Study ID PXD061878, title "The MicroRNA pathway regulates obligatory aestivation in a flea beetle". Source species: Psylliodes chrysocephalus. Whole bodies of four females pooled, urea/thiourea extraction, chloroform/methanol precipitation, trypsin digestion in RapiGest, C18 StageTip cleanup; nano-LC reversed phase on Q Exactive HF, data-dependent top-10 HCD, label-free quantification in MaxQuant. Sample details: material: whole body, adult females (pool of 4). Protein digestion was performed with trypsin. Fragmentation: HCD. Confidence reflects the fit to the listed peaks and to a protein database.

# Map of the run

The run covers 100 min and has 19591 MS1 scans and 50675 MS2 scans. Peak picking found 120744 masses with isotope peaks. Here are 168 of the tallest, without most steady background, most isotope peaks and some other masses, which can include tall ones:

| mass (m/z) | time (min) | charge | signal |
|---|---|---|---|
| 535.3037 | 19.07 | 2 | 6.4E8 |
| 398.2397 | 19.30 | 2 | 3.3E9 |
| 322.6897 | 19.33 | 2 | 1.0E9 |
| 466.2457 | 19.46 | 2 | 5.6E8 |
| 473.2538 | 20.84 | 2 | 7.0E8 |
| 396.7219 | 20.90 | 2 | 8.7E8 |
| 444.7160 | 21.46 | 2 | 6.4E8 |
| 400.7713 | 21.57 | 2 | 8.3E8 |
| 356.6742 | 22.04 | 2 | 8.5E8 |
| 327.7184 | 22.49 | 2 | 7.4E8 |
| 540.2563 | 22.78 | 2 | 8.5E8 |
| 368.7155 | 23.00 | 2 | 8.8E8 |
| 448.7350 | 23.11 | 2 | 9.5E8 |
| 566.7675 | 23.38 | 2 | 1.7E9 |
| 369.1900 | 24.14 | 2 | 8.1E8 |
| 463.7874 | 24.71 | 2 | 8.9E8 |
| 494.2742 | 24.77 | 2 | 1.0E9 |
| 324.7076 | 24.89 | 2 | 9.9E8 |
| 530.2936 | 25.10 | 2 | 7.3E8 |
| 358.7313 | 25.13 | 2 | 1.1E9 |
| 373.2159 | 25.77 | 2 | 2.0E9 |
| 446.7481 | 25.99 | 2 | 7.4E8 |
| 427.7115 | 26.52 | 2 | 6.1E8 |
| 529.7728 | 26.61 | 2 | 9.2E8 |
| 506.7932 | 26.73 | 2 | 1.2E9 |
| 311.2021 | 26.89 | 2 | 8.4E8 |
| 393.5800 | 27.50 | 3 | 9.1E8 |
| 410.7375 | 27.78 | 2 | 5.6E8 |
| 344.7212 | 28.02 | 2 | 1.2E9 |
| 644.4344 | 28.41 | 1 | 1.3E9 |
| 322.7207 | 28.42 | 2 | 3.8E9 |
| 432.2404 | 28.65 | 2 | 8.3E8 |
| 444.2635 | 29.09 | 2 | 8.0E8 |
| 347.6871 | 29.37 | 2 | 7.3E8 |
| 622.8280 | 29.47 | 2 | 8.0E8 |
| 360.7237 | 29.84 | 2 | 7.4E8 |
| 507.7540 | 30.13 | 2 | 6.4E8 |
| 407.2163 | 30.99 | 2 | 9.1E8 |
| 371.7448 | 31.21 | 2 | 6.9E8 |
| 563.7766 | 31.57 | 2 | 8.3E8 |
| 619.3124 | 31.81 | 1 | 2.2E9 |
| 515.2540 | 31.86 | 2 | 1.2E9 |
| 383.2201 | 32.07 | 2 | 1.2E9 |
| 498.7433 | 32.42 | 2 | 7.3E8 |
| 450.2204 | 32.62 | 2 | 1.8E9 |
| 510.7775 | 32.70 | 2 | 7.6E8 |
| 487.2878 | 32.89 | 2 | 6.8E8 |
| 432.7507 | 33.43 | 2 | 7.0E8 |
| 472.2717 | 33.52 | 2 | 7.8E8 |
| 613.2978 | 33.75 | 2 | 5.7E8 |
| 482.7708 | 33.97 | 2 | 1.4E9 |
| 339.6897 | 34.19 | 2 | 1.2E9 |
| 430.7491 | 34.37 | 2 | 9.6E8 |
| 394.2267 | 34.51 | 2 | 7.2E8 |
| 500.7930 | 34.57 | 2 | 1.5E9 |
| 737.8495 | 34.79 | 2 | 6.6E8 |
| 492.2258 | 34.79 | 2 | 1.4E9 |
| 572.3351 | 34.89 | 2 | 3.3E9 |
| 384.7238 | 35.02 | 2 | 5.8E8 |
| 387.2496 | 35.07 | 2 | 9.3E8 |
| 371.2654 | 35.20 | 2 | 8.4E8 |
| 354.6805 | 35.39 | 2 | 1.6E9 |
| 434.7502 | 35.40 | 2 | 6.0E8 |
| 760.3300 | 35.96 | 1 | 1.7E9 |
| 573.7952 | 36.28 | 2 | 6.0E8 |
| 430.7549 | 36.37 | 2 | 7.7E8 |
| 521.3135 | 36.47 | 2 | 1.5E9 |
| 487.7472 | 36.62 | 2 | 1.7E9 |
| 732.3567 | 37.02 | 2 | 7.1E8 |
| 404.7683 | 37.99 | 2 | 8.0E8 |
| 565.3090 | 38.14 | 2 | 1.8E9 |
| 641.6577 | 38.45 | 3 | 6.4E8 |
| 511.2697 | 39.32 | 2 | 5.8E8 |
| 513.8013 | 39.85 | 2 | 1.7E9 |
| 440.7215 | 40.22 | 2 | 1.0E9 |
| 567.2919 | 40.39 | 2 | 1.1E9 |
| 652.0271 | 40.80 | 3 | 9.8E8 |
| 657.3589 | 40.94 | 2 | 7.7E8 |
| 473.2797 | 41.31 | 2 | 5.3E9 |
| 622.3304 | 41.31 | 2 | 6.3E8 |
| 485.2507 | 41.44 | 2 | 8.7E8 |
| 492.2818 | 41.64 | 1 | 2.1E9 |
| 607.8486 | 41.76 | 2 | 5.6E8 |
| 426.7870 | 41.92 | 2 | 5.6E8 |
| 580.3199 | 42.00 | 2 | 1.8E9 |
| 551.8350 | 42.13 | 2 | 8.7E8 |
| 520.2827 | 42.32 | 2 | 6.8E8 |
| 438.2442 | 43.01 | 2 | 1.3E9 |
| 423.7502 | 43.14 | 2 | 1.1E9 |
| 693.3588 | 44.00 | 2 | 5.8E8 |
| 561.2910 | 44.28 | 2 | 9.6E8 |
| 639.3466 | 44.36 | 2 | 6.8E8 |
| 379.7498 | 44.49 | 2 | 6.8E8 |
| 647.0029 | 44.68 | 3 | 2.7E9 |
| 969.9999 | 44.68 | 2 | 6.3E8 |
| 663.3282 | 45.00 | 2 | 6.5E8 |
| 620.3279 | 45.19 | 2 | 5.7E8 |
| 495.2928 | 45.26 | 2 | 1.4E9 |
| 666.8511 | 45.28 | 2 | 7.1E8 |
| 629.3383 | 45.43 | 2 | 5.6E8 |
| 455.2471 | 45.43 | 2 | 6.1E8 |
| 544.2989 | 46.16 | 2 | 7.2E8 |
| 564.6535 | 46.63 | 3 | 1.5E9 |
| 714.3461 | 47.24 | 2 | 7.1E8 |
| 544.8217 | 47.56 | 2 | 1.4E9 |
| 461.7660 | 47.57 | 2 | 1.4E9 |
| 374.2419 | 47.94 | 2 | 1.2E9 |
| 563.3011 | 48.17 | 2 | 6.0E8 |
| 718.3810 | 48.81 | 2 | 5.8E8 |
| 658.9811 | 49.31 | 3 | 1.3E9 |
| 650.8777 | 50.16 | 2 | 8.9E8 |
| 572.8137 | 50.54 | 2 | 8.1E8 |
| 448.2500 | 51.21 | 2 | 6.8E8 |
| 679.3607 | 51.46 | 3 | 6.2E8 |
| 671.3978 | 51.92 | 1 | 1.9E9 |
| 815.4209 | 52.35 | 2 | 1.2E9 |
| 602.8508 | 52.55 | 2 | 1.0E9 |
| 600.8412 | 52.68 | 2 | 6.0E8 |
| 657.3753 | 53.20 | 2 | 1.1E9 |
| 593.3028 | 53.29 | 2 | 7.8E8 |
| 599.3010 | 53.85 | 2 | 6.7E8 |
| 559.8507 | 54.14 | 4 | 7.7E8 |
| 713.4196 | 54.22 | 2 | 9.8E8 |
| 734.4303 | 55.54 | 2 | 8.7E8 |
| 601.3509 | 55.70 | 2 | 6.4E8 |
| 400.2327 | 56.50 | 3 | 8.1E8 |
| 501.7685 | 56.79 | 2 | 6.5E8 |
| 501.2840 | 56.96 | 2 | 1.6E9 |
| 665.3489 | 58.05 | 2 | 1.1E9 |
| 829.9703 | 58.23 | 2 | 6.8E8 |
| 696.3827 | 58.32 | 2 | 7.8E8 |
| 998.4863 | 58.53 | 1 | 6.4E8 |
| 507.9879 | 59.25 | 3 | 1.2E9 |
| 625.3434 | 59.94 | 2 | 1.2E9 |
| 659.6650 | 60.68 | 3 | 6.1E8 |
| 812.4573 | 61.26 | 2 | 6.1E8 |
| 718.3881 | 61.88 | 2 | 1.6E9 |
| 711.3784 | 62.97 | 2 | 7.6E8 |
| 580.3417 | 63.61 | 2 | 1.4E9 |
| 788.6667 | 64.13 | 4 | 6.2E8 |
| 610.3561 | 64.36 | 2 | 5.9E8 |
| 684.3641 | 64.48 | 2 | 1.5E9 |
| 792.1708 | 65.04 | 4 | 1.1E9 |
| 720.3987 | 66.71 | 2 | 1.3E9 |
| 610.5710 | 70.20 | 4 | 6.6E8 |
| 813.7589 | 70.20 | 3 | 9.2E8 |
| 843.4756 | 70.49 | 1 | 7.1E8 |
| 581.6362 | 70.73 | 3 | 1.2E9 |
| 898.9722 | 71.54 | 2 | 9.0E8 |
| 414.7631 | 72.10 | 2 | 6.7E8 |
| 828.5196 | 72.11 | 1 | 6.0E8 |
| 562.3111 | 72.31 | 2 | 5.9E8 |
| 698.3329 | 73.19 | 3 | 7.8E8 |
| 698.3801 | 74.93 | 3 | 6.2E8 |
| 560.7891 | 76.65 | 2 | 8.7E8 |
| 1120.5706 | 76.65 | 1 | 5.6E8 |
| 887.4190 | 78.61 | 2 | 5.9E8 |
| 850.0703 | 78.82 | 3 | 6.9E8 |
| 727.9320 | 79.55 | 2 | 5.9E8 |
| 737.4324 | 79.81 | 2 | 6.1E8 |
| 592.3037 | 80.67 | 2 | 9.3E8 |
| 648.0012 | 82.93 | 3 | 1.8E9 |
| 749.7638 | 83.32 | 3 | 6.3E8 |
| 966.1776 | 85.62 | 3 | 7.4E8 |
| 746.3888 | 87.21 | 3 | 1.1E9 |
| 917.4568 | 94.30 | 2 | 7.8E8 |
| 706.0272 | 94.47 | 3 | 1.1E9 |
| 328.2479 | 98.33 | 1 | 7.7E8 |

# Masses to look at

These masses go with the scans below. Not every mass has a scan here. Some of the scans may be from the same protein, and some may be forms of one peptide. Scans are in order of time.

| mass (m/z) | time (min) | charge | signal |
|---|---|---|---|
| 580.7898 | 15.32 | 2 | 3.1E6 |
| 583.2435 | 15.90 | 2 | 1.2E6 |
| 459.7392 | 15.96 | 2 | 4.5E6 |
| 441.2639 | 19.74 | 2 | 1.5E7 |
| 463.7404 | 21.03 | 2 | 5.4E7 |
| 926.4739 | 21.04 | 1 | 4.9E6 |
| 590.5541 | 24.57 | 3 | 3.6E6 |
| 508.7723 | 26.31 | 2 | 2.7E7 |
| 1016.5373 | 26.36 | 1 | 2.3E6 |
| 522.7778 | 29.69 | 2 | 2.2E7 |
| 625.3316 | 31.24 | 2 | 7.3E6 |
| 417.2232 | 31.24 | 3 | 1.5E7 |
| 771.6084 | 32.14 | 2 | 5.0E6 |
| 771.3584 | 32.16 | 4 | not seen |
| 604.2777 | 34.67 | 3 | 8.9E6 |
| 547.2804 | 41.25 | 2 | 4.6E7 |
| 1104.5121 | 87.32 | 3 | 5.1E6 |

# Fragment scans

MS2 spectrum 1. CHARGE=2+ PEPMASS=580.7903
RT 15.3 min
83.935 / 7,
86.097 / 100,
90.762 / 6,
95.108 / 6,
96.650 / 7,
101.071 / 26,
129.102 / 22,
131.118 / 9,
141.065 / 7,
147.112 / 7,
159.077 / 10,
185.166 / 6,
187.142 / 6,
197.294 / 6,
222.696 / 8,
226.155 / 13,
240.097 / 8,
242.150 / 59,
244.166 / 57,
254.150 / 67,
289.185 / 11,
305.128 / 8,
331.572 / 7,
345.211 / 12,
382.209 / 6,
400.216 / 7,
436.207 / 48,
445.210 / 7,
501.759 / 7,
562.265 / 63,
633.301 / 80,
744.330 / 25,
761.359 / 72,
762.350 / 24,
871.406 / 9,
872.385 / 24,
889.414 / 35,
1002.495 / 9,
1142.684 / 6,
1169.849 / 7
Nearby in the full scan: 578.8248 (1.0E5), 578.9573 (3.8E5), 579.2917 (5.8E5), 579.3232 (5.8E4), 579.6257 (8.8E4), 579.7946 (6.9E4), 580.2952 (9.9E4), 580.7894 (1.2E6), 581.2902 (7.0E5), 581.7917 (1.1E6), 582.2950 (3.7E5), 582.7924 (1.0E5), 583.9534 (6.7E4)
Putative peptide: GTLQQAGC[Carbamidomethyl]TPK (99%)
Protein: SMB domain-containing protein (PSYICH_LOCUS1891, A0A9P0CIX3)
Fragment ions:
ion	m/z
y1	147.112
y2	244.166
y3	345.211
y5	562.265
y6	633.301
y7	761.359
y8	889.414
y8++	445.210
y9	1002.495
y9++	501.759
b2	159.077
b4	400.216
y1-H2O	129.102
y2-H2O	226.155
y7-NH3	744.330
y8-H2O	871.406
y8-NH3	872.385
y8-H2O++	436.207
b2-H2O	141.065
b3-H2O	254.150
b4-H2O	382.209
int. LQ	242.150
Imm-L/I	86.097
Imm-Q	101.071

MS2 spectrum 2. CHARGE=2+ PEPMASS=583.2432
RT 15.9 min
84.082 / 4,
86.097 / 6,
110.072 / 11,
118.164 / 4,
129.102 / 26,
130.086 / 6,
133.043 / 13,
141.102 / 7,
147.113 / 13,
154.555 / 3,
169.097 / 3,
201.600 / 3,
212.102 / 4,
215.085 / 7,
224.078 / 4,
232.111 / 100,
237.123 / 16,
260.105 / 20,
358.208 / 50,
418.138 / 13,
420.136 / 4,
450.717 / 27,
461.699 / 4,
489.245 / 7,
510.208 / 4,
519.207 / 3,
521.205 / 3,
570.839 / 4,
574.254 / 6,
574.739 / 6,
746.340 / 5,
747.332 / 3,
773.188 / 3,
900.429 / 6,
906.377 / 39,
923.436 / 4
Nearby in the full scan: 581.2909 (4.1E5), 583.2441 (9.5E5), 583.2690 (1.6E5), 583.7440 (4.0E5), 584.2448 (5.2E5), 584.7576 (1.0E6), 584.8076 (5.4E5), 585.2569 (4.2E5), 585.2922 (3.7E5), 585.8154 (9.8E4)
Putative peptide: C[Carbamidomethyl]VC[Carbamidomethyl]EQMPNK (99%)
Protein: SMB domain-containing protein (PSYICH_LOCUS1891, A0A9P0CIX3)
Fragment ions:
ion	m/z
y1	147.113
y3	358.208
y4	489.245
y6	746.340
y7	906.377
b2	260.105
b3	420.136
y1-H2O	129.102
y1-NH3	130.086
a1	133.043
a2	232.111
parent-NH3++	574.739
int. PN	212.102
int. C[Carbamidomethyl]EQ	418.138
Imm-K-NH3	84.082

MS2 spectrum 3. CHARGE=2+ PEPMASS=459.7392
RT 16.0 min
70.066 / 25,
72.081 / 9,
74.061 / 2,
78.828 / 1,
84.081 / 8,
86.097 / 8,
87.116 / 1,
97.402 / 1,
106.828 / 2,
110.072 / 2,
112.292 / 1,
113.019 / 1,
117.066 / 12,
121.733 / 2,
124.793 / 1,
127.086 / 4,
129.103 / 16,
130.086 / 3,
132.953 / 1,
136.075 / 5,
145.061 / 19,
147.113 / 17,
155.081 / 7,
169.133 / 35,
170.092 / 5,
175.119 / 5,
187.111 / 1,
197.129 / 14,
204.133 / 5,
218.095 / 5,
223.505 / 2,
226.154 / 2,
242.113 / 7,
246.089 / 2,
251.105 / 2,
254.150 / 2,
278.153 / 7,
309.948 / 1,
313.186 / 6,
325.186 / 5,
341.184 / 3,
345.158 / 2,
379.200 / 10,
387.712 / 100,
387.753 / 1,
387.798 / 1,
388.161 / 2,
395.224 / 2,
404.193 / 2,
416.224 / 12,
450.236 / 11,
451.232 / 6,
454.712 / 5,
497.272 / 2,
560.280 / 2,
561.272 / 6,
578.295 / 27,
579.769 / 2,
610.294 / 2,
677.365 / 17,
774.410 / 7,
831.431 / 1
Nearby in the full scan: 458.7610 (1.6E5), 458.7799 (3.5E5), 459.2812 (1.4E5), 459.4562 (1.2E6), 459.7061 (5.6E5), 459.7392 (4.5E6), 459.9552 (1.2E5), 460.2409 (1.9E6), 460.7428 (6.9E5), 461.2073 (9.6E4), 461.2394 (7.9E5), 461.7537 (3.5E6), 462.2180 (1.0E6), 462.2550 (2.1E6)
Putative peptide: SGPVQATMK (99%)
Protein: SMB domain-containing protein (PSYICH_LOCUS1891, A0A9P0CIX3)
Fragment ions:
ion	m/z
y1	147.113
y2	278.153
y3	379.200
y4	450.236
y5	578.295
y6	677.365
y7	774.410
y7++	387.712
y8	831.431
y8++	416.224
b2	145.061
b3	242.113
b4	341.184
y1-H2O	129.103
y1-NH3	130.086
y5-H2O	560.280
y5-NH3	561.272
a2	117.066
a4	313.186
int. GP-CO	127.086
int. GP	155.081
int. PV-CO	169.133
int. PV	197.129
int. GPV	254.150
int. PVQ	325.186
int. PVQAT	497.272
Imm-P	70.066
Imm-V	72.081
Imm-T	74.061
Imm-K-NH3	84.081

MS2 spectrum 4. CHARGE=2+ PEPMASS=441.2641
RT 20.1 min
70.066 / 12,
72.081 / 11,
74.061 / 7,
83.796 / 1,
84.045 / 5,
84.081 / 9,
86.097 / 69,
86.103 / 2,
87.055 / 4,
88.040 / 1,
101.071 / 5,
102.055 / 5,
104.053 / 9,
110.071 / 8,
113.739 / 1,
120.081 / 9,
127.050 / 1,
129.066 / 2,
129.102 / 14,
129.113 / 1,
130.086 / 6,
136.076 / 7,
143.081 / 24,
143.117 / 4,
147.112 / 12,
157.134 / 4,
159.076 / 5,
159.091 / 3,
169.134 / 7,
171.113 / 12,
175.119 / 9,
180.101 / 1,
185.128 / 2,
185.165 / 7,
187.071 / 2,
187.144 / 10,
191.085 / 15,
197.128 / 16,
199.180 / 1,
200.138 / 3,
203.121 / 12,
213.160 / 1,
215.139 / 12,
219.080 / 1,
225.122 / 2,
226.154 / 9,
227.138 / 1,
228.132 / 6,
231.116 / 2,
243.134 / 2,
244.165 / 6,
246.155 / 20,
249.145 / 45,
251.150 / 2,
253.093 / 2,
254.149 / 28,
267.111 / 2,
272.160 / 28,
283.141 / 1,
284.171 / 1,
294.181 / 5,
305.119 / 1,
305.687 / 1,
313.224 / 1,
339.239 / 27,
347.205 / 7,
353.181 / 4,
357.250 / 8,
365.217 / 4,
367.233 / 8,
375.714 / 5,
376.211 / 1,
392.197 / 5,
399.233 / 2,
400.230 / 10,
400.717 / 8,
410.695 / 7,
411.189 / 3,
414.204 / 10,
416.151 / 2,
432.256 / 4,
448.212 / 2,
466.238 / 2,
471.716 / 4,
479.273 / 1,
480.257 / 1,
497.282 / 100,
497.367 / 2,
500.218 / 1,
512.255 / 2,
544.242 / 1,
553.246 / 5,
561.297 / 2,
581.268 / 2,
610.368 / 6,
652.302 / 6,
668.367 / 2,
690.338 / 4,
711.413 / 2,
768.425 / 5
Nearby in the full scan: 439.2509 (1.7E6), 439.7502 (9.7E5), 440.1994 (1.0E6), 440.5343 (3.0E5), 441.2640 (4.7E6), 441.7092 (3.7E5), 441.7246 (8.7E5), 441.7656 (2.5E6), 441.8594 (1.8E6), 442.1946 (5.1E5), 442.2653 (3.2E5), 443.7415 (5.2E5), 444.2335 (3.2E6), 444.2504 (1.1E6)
Putative peptide: LGTLPPQR (99%)
Protein: SMB domain-containing protein (PSYICH_LOCUS1891, A0A9P0CIX3)
Fragment ions:
ion	m/z
y1	175.119
y3	400.230
y4	497.282
y4++	249.145
y5	610.368
y5++	305.687
y6	711.413
b2	171.113
b3	272.160
y4-H2O	479.273
y4-NH3	480.257
y6-H2O++	347.205
y7-H2O++	375.714
y7-NH3++	376.211
b3-H2O	254.149
b4-H2O	367.233
a2	143.117
a3	244.165
parent-H2O++	432.256
int. GT	159.076
int. TL-CO	187.144
int. TL-H2O	197.128
int. TL	215.139
Imm-P	70.066
Imm-T	74.061
Imm-Q-NH3	84.045
Imm-L/I	86.097
Imm-Q	101.071
Imm-R	129.113

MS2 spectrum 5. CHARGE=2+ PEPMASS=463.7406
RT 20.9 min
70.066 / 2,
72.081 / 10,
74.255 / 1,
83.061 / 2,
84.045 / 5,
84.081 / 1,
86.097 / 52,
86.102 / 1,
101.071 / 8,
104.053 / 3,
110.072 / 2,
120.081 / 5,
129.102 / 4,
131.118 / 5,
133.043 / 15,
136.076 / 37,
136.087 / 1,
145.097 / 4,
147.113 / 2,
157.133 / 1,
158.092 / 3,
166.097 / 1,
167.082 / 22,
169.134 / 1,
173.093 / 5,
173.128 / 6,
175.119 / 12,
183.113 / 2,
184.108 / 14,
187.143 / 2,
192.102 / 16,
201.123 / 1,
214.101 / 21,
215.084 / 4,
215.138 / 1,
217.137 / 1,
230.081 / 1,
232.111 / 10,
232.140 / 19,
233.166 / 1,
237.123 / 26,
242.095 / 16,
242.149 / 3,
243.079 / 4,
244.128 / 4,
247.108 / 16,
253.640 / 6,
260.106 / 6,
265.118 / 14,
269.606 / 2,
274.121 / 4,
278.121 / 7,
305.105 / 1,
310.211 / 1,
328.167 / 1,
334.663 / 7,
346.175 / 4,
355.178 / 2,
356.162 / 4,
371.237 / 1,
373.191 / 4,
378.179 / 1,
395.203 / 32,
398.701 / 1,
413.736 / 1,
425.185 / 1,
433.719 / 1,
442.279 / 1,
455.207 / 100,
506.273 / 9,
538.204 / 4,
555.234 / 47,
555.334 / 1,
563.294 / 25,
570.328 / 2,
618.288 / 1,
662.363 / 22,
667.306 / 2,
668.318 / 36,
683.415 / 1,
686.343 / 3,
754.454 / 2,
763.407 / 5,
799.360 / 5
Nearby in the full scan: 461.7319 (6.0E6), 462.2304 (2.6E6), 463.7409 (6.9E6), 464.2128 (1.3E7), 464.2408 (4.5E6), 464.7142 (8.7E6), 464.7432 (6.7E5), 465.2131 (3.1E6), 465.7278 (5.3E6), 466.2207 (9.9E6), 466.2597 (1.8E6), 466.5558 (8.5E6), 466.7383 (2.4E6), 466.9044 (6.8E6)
Putative peptide: YTVGPAYR (98%)
Protein: SMB domain-containing protein (PSYICH_LOCUS1891, A0A9P0CIX3)
Fragment ions:
ion	m/z
y1	175.119
y4	506.273
y4++	253.640
y5	563.294
y6	662.363
y7	763.407
b2	265.118
y1-NH3	158.092
b2-H2O	247.108
b3-H2O	346.175
a2	237.123
Imm-P	70.066
Imm-V	72.081
Imm-Y	136.076

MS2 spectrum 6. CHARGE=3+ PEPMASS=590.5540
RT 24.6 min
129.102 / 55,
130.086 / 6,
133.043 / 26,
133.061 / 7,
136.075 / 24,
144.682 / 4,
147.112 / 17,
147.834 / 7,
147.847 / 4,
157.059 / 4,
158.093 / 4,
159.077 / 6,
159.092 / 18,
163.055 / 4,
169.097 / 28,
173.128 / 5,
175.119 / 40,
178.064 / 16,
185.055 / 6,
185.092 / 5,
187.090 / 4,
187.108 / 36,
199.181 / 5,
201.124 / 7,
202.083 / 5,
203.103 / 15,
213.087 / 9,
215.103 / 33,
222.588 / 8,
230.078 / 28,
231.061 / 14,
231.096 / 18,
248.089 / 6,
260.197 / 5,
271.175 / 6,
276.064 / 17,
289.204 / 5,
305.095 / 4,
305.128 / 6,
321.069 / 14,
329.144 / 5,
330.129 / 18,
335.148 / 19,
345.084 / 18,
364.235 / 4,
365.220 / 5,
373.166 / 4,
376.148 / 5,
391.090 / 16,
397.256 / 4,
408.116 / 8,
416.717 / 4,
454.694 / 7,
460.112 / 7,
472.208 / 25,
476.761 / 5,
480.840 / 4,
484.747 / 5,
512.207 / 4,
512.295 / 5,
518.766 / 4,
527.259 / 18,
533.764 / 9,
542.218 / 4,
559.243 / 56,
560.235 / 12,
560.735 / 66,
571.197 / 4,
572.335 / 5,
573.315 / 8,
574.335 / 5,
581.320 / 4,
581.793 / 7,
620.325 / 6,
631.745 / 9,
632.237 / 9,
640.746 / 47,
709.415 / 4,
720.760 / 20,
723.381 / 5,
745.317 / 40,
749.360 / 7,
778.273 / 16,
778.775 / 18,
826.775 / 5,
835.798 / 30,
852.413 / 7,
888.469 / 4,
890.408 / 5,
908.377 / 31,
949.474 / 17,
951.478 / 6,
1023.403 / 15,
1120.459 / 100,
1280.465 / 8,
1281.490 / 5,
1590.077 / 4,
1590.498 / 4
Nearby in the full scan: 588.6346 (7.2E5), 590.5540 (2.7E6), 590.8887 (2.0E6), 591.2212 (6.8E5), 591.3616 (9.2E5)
Putative peptide: VDDC[Carbamidomethyl]C[Carbamidomethyl]PDYWSHC[Carbamidomethyl]R (99%)
Protein: SMB domain-containing protein (PSYICH_LOCUS1891, A0A9P0CIX3)
Fragment ions:
ion	m/z
y1	175.119
y2	335.148
y3	472.208
y4	559.243
y5	745.317
y5++	373.166
y6	908.377
y6++	454.694
y7	1023.403
y7++	512.207
y8	1120.459
y8++	560.735
y9++	640.746
y10++	720.760
y11++	778.273
y12++	835.798
b2	215.103
b3	330.129
y1-NH3	158.093
y4-NH3	542.218
y9-H2O++	631.745
y9-NH3++	632.237
y12-H2O++	826.775
a2	187.108
int. PD-CO	185.092
int. PD	213.087
int. DD	231.061
int. DC[Carbamidomethyl]	276.064
int. C[Carbamidomethyl]C[Carbamidomethyl]	321.069
int. PDY	376.148
int. DDC[Carbamidomethyl]	391.090
Imm-C(cam)	133.043
Imm-Y	136.075
Imm-W	159.092
y11++ iso1	778.775

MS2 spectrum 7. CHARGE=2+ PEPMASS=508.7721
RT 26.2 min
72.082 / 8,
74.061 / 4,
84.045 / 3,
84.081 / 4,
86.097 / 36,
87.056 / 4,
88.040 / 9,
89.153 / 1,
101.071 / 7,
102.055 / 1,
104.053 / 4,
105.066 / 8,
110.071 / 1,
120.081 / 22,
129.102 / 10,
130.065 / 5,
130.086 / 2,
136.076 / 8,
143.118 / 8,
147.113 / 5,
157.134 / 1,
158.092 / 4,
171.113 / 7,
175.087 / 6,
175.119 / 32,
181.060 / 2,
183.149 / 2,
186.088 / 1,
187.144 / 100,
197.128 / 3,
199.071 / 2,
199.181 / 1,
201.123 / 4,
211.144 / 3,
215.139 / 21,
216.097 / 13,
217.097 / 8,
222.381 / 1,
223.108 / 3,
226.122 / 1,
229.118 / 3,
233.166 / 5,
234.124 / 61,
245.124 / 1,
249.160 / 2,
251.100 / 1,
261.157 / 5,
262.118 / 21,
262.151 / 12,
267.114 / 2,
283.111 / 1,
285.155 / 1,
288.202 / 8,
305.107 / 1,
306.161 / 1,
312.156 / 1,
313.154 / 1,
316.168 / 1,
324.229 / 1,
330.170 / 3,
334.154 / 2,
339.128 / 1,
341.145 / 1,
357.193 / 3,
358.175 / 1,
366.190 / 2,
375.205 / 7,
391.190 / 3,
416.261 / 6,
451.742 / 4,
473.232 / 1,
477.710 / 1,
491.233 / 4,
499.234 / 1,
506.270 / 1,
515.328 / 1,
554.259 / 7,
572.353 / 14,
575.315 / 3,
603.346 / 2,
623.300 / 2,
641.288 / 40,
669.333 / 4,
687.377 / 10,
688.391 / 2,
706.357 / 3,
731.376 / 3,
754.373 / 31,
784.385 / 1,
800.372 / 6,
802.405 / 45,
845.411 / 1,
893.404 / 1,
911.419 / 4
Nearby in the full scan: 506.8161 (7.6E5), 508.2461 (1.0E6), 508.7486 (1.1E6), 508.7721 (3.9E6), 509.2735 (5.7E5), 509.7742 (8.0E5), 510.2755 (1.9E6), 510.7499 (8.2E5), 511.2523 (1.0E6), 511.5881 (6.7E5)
Putative peptide: TLDDGVQLR (99%)
Protein: SMB domain-containing protein (PSYICH_LOCUS1891, A0A9P0CIX3)
Fragment ions:
ion	m/z
y1	175.119
y2	288.202
y3	416.261
y4	515.328
y5	572.353
y6	687.377
y7	802.405
b2	215.139
y1-NH3	158.092
b2-H2O	197.128
b3-H2O	312.156
a1	74.061
a2	187.144
int. LD-CO	201.123
int. LD	229.118
int. GVQ	285.155
Imm-V	72.082
Imm-Q-NH3	84.045
Imm-L/I	86.097
Imm-D	88.040
Imm-Q	101.071
Looks chimeric with: NFISYESR (2+, m/z 508.25): b2 262.118, y2 262.151, b3 375.205, y4 554.259, y5 641.288, y6 754.373

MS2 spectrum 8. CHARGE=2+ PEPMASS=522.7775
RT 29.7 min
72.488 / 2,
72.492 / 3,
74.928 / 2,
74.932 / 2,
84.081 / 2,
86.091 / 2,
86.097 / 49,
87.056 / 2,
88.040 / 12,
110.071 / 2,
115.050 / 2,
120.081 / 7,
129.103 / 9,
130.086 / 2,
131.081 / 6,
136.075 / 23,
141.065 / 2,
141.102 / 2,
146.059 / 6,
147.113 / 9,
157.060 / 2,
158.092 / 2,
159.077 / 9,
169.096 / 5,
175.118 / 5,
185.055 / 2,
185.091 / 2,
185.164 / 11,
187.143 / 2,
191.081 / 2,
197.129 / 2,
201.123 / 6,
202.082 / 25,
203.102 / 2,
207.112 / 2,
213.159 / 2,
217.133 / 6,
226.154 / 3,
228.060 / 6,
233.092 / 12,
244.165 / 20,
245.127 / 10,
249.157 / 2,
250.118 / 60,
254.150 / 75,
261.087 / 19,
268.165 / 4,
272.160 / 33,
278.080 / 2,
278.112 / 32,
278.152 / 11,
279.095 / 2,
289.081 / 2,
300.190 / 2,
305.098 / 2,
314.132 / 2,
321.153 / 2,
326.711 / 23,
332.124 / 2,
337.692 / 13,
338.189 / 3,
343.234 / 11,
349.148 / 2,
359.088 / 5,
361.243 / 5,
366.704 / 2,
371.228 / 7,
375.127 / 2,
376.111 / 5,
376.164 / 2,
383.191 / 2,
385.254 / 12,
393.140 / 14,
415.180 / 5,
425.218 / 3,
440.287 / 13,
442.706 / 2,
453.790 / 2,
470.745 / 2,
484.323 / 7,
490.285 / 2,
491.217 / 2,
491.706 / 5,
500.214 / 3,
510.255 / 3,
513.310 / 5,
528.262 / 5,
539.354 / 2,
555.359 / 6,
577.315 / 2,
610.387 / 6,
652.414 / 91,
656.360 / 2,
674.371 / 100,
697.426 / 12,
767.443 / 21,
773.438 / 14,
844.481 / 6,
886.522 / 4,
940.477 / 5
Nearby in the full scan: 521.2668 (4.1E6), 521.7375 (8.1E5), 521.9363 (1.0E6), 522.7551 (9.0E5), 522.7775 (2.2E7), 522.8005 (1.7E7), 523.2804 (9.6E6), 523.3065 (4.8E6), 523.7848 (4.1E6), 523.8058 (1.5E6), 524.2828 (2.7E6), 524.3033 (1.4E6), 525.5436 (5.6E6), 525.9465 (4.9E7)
Putative peptide: NYDPAVLPR (99%)
Protein: SMB domain-containing protein (PSYICH_LOCUS1891, A0A9P0CIX3)
Fragment ions:
ion	m/z
y1	175.118
y3	385.254
y4	484.323
y5	555.359
y6	652.414
y6++	326.711
y7	767.443
b2	278.112
b3	393.140
y1-NH3	158.092
b2-NH3	261.087
b3-H2O	375.127
b3-NH3	376.111
a1	87.056
a2	250.118
int. PAV	268.165
int. DPAV	383.191
Imm-L/I	86.097
Imm-D	88.040
Imm-Y	136.075

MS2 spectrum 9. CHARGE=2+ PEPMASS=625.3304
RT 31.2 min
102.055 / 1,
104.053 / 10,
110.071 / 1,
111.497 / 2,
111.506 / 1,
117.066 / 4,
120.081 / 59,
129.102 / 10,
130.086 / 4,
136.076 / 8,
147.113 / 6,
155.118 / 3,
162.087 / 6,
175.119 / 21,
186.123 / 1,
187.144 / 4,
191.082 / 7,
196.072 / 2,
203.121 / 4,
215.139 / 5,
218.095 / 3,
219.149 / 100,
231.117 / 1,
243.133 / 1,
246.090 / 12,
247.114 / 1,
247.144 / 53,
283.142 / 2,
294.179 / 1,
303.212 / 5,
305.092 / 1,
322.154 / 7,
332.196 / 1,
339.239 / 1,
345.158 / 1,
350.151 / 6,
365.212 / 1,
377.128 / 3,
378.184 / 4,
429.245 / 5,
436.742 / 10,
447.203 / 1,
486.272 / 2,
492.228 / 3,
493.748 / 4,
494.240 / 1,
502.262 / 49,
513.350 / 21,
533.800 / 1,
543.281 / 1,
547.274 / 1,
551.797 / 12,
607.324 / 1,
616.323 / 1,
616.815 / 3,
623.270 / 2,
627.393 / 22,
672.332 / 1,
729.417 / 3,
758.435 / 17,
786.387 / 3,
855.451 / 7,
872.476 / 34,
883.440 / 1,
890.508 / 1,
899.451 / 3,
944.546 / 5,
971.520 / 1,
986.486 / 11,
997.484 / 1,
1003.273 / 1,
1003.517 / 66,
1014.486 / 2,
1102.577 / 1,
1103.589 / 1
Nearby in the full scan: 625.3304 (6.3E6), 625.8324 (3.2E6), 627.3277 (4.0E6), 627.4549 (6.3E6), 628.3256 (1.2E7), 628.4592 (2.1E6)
Putative peptide: FVMNMNPIKR (99%)
Protein: SMB domain-containing protein (PSYICH_LOCUS1891, A0A9P0CIX3)
Fragment ions:
ion	m/z
y1	175.119
y2	303.212
y4	513.350
y5	627.393
y6	758.435
y7	872.476
y7++	436.742
y8	1003.517
y8++	502.262
y9	1102.577
y9++	551.797
b2	247.144
b3	378.184
b4	492.228
b5	623.270
y7-NH3	855.451
y8-NH3	986.486
y8-NH3++	493.748
y9-NH3++	543.281
a2	219.149
parent-H2O++	616.323
parent-NH3++	616.815
int. VM-CO	203.121
int. MN-CO	218.095
int. VM	231.117
int. MN	246.090
int. PIK	339.239
int. VMN	345.158
int. MNM	377.128
Imm-M	104.053
Imm-F	120.081
y9 iso1	1103.589

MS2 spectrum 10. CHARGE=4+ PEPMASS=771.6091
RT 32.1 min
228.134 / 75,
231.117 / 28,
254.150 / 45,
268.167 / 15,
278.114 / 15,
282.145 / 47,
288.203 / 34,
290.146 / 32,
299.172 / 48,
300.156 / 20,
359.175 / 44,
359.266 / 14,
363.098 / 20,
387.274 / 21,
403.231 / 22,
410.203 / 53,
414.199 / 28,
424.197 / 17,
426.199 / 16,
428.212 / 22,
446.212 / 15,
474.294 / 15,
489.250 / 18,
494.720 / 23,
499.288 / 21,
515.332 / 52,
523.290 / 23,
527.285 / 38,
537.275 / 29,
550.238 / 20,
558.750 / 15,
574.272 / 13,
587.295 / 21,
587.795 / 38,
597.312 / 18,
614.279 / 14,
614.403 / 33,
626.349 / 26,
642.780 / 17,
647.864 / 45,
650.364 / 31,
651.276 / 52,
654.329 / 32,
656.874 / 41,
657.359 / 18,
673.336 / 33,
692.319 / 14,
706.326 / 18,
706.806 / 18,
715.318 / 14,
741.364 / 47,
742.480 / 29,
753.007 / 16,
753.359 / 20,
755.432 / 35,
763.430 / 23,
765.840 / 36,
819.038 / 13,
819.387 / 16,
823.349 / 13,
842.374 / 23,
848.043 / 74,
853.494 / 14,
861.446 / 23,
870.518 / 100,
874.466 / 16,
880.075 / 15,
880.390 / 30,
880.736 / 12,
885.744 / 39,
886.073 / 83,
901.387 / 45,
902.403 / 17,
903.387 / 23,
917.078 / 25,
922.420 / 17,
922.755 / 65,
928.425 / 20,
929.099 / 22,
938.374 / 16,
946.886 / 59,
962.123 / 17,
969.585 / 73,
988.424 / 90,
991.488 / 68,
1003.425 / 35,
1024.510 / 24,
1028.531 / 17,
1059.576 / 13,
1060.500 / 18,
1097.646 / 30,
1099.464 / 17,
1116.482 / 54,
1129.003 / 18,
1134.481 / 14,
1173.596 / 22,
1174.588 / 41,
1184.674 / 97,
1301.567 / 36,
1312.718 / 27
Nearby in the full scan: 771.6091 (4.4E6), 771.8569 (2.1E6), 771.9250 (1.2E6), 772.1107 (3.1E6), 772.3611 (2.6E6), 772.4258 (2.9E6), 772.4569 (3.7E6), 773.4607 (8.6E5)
Putative peptide: EAVQLSAQHLISC[Carbamidomethyl]DTQGQQSC[Carbamidomethyl]SGGHLDR picked at isotope +1 (99%)
Protein: SMB domain-containing protein (PSYICH_LOCUS1891, A0A9P0CIX3)
Fragment ions:
ion	m/z
y2	290.146
y3	403.231
y5	597.312
y6	654.329
y7	741.364
y8	901.387
y9	988.424
y9++	494.720
y10	1116.482
y10++	558.750
y12	1301.567
y12++	651.276
y13++	715.318
y14++	765.840
y15++	823.349
y17++	946.886
y18++	1003.425
y22+++	819.038
y23+++	848.043
y24+++	885.744
y25+++	928.425
b3	300.156
b4	428.212
y10-NH3	1099.464
y10-NH3++	550.238
y12-NH3++	642.780
y13-NH3++	706.806
y17-NH3++	938.374
b3-H2O	282.145
b4-H2O	410.203
b5-H2O	523.290
b10-H2O	1059.576
int. AVQ	299.172
int. SC[Carbamidomethyl]D	363.098
int. SAQH	424.197
y24+++ iso1	886.073

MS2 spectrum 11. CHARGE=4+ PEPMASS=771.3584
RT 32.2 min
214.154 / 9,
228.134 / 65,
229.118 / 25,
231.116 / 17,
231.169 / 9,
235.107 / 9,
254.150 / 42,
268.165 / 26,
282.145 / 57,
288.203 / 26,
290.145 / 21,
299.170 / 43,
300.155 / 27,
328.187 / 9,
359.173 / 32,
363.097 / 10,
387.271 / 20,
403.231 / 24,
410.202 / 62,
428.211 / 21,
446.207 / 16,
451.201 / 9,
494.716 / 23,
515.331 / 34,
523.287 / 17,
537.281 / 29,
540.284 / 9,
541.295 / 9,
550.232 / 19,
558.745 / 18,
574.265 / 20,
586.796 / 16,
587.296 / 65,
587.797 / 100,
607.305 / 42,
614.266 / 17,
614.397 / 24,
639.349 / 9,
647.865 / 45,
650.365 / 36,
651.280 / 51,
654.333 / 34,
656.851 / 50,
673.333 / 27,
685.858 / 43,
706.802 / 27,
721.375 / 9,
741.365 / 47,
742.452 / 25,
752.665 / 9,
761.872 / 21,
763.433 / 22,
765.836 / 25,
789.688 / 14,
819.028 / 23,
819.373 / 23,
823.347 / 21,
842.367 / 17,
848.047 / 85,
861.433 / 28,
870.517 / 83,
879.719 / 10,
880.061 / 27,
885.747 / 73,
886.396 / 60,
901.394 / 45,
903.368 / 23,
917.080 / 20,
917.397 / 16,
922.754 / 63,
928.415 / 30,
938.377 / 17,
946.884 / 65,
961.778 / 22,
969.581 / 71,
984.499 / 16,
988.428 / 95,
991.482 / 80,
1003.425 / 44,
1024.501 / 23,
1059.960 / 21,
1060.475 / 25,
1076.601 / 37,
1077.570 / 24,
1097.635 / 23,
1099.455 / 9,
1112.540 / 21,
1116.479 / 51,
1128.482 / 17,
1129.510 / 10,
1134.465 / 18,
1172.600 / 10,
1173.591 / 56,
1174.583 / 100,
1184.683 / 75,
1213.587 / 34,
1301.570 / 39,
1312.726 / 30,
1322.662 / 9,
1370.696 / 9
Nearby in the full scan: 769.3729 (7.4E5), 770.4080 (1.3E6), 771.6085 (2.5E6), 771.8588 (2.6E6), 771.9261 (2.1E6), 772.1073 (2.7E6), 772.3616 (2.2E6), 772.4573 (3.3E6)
Putative peptide: EAVQLSAQHLISC[Carbamidomethyl]DTQGQQSC[Carbamidomethyl]SGGHLDR (99%)
Protein: SMB domain-containing protein (PSYICH_LOCUS1891, A0A9P0CIX3)
Fragment ions:
ion	m/z
y2	290.145
y3	403.231
y4	540.284
y6	654.333
y7	741.365
y8	901.394
y8++	451.201
y9	988.428
y9++	494.716
y10	1116.479
y10++	558.745
y12	1301.570
y12++	651.280
y14++	765.836
y15++	823.347
y16++	903.368
y17++	946.884
y18++	1003.425
y19++	1059.960
y20++	1128.482
y20+++	752.665
y22+++	819.028
y23+++	848.047
y24+++	885.747
y25+++	928.415
b3	300.155
b4	428.211
b5	541.295
b10	1077.570
b12++	639.349
y10-NH3	1099.455
y10-NH3++	550.232
y11-NH3++	614.266
y13-NH3++	706.802
y17-NH3++	938.377
b3-H2O	282.145
b4-H2O	410.202
b5-H2O	523.287
int. AVQ	299.170
int. SC[Carbamidomethyl]D	363.097

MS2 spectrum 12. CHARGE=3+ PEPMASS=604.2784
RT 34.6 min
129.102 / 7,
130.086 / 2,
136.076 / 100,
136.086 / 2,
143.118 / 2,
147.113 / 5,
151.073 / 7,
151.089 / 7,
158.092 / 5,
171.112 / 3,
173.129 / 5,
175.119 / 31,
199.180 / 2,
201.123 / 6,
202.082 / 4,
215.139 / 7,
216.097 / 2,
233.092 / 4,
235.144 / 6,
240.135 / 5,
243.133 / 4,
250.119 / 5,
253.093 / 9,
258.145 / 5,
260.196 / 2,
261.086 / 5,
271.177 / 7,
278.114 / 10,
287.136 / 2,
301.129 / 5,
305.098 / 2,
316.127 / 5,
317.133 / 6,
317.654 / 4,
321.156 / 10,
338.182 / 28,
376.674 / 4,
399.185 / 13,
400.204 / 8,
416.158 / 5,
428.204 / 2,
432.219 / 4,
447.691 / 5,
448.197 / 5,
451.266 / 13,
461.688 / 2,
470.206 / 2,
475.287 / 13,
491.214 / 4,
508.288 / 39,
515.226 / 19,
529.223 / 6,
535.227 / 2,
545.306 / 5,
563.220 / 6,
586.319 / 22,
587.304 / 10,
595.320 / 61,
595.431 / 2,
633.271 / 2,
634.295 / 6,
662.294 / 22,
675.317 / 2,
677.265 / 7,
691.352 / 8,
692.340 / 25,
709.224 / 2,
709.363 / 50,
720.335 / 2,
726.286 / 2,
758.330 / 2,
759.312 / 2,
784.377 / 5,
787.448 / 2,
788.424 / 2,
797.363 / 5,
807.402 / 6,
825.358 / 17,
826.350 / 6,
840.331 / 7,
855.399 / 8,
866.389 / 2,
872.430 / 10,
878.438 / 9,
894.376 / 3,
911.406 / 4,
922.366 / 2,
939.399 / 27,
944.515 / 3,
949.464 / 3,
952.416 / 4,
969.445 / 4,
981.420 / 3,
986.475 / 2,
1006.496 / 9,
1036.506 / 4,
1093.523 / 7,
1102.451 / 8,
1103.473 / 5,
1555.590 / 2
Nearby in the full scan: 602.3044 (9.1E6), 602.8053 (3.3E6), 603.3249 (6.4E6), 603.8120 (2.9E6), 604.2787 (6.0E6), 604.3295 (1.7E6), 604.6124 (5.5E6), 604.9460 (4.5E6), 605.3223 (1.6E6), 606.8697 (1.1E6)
Putative peptide: VYHDFYNYNSGIYR (99%)
Protein: SMB domain-containing protein (PSYICH_LOCUS1891, A0A9P0CIX3)
Fragment ions:
ion	m/z
y1	175.119
y2	338.182
y3	451.266
y4	508.288
y5	595.320
y6	709.363
y7	872.430
y8	986.475
b4	515.226
b5	662.294
b6	825.358
b7	939.399
b7++	470.206
y1-NH3	158.092
y2-NH3	321.156
y6-H2O	691.352
y6-NH3	692.340
y7-NH3	855.399
y7-NH3++	428.204
y8-NH3	969.445
b7-NH3	922.366
b7-NH3++	461.688
a2	235.144
a5	634.295
a6	797.363
a7	911.406
int. GI-CO	143.118
int. GI	171.112
int. NS	202.082
int. SGI-H2O	240.135
int. YN-CO	250.119
int. HD	253.093
int. SGI	258.145
int. YN	278.114
int. YH	301.129
int. YHD	416.158
Imm-Y	136.076

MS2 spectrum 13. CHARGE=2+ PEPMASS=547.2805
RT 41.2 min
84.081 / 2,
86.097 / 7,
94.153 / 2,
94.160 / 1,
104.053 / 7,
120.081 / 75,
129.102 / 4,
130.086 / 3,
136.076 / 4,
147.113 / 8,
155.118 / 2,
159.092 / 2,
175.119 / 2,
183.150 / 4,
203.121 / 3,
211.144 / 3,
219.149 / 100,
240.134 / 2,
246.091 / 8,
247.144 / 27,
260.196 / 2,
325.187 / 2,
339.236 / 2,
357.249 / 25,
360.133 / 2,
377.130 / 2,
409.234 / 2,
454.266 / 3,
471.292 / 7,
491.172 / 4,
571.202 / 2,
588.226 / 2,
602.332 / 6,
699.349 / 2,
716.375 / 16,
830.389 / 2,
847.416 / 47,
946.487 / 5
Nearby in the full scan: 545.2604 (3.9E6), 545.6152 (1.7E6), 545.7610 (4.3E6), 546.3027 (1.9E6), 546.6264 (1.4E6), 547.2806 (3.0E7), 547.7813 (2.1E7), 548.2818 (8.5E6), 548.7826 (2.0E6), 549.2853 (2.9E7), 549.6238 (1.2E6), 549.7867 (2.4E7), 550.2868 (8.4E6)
Against scan 9, the neutral mass is about 156.10 Da lighter. The peaks in common include that scan's b2. Shifted by that mass: that scan's y2 to 147.113 (y1 here), y4 to 357.249 (y3 here), y5 to 471.292 (y4 here), y6 to 602.332 (y5 here), y7 to 716.375 (y6 here).
Putative peptide: FVMNMNPIK (99%)
Protein: SMB domain-containing protein (PSYICH_LOCUS1891, A0A9P0CIX3)
Fragment ions:
ion	m/z
y1	147.113
y2	260.196
y3	357.249
y4	471.292
y5	602.332
y6	716.375
y7	847.416
y8	946.487
b2	247.144
y1-H2O	129.102
y1-NH3	130.086
y3-H2O	339.236
y4-NH3	454.266
y6-NH3	699.349
y7-NH3	830.389
a2	219.149
int. PI-CO	183.150
int. PI	211.144
int. MN	246.091
int. NPI	325.187
int. NMN	360.133
int. MNM	377.130
int. MNMN	491.172
Imm-K-NH3	84.081
Imm-L/I	86.097
Imm-M	104.053
Imm-F	120.081

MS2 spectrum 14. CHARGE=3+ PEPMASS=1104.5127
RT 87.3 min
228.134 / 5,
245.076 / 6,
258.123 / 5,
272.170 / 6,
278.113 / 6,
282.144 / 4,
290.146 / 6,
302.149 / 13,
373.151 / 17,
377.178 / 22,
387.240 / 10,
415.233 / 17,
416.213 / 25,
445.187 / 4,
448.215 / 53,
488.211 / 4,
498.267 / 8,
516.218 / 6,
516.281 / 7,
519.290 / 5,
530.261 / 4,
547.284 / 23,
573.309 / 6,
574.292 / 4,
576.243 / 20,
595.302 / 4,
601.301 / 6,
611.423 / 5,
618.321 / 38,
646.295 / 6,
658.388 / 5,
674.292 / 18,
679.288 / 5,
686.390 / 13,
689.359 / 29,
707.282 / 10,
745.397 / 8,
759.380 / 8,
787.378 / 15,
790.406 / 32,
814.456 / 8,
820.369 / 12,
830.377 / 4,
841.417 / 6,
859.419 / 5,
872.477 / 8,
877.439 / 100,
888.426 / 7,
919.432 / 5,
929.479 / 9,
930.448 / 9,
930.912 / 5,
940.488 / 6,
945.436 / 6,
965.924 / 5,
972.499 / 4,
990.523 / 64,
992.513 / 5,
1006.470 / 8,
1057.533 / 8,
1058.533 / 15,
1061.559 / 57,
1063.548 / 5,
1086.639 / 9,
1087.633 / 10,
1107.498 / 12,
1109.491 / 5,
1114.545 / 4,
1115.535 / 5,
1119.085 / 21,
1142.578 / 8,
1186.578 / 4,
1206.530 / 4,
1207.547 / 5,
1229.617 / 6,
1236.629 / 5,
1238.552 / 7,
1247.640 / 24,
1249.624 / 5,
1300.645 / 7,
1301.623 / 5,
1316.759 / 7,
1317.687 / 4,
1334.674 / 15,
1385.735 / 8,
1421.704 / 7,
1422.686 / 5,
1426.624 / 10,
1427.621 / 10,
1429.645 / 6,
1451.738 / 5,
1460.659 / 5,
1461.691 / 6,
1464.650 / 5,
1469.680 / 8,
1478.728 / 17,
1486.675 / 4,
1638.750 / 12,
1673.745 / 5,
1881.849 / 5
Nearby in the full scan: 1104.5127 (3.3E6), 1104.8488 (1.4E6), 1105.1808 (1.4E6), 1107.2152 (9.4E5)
Putative peptide: DAWPGFITGIQDQGWC[Carbamidomethyl]GSSWAISTAAVASDR picked at isotope +1 (98%)
Protein: SMB domain-containing protein (PSYICH_LOCUS1891, A0A9P0CIX3)
Fragment ions:
ion	m/z
y2	290.146
y3	377.178
y4	448.215
y5	547.284
y6	618.321
y7	689.359
y8	790.406
y9	877.439
y10	990.523
y11	1061.559
y12	1247.640
y13	1334.674
y14	1421.704
y15	1478.728
y16	1638.750
y18	1881.849
b3	373.151
b6	674.292
b7	787.378
b8	888.426
b10	1058.533
b12	1301.623
y5-NH3	530.261
y6-NH3	601.301
y15-NH3	1461.691
a6	646.295
a7	759.380
int. AW	258.123
int. PGF	302.149
int. PGFI	415.233
int. PGFIT	516.281

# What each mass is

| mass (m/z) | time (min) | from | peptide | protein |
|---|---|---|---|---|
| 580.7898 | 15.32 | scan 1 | GTLQQAGC[Carbamidomethyl]TPK | SMB domain-containing protein (A0A9P0CIX3) |
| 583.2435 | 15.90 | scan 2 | C[Carbamidomethyl]VC[Carbamidomethyl]EQMPNK | SMB domain-containing protein (A0A9P0CIX3) |
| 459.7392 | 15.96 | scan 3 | SGPVQATMK | SMB domain-containing protein (A0A9P0CIX3) |
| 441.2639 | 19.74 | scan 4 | LGTLPPQR | SMB domain-containing protein (A0A9P0CIX3) |
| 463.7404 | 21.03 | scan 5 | YTVGPAYR | SMB domain-containing protein (A0A9P0CIX3) |
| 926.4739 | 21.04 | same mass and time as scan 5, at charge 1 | YTVGPAYR | SMB domain-containing protein (A0A9P0CIX3) |
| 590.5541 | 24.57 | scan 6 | VDDC[Carbamidomethyl]C[Carbamidomethyl]PDYWSHC[Carbamidomethyl]R | SMB domain-containing protein (A0A9P0CIX3) |
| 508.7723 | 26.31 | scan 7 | TLDDGVQLR | SMB domain-containing protein (A0A9P0CIX3) |
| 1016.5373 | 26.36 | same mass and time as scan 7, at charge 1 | TLDDGVQLR | SMB domain-containing protein (A0A9P0CIX3) |
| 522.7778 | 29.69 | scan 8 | NYDPAVLPR | SMB domain-containing protein (A0A9P0CIX3) |
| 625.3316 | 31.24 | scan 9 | FVMNMNPIKR | SMB domain-containing protein (A0A9P0CIX3) |
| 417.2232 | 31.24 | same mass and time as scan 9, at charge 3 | FVMNMNPIKR | SMB domain-containing protein (A0A9P0CIX3) |
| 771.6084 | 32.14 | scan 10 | EAVQLSAQHLISC[Carbamidomethyl]DTQGQQSC[Carbamidomethyl]SGGHLDR picked at isotope +1 | SMB domain-containing protein (A0A9P0CIX3) |
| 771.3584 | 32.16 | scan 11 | EAVQLSAQHLISC[Carbamidomethyl]DTQGQQSC[Carbamidomethyl]SGGHLDR | SMB domain-containing protein (A0A9P0CIX3) |
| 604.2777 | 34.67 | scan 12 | VYHDFYNYNSGIYR | SMB domain-containing protein (A0A9P0CIX3) |
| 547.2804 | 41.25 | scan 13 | FVMNMNPIK | SMB domain-containing protein (A0A9P0CIX3) |
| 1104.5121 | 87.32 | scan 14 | DAWPGFITGIQDQGWC[Carbamidomethyl]GSSWAISTAAVASDR picked at isotope +1 | SMB domain-containing protein (A0A9P0CIX3) |

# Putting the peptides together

- Scans 1, 2, 3, 4, 5, 6, 7, 8, 9, 10, 11, 12, 13 and 14: 13 peptides of SMB domain-containing protein (PSYICH_LOCUS1891, A0A9P0CIX3). These scans cover residues 70-82, 120-128, 170-205, 211-241, 250-277, 308-318, 326-333 and 347-369 of its 452 residues.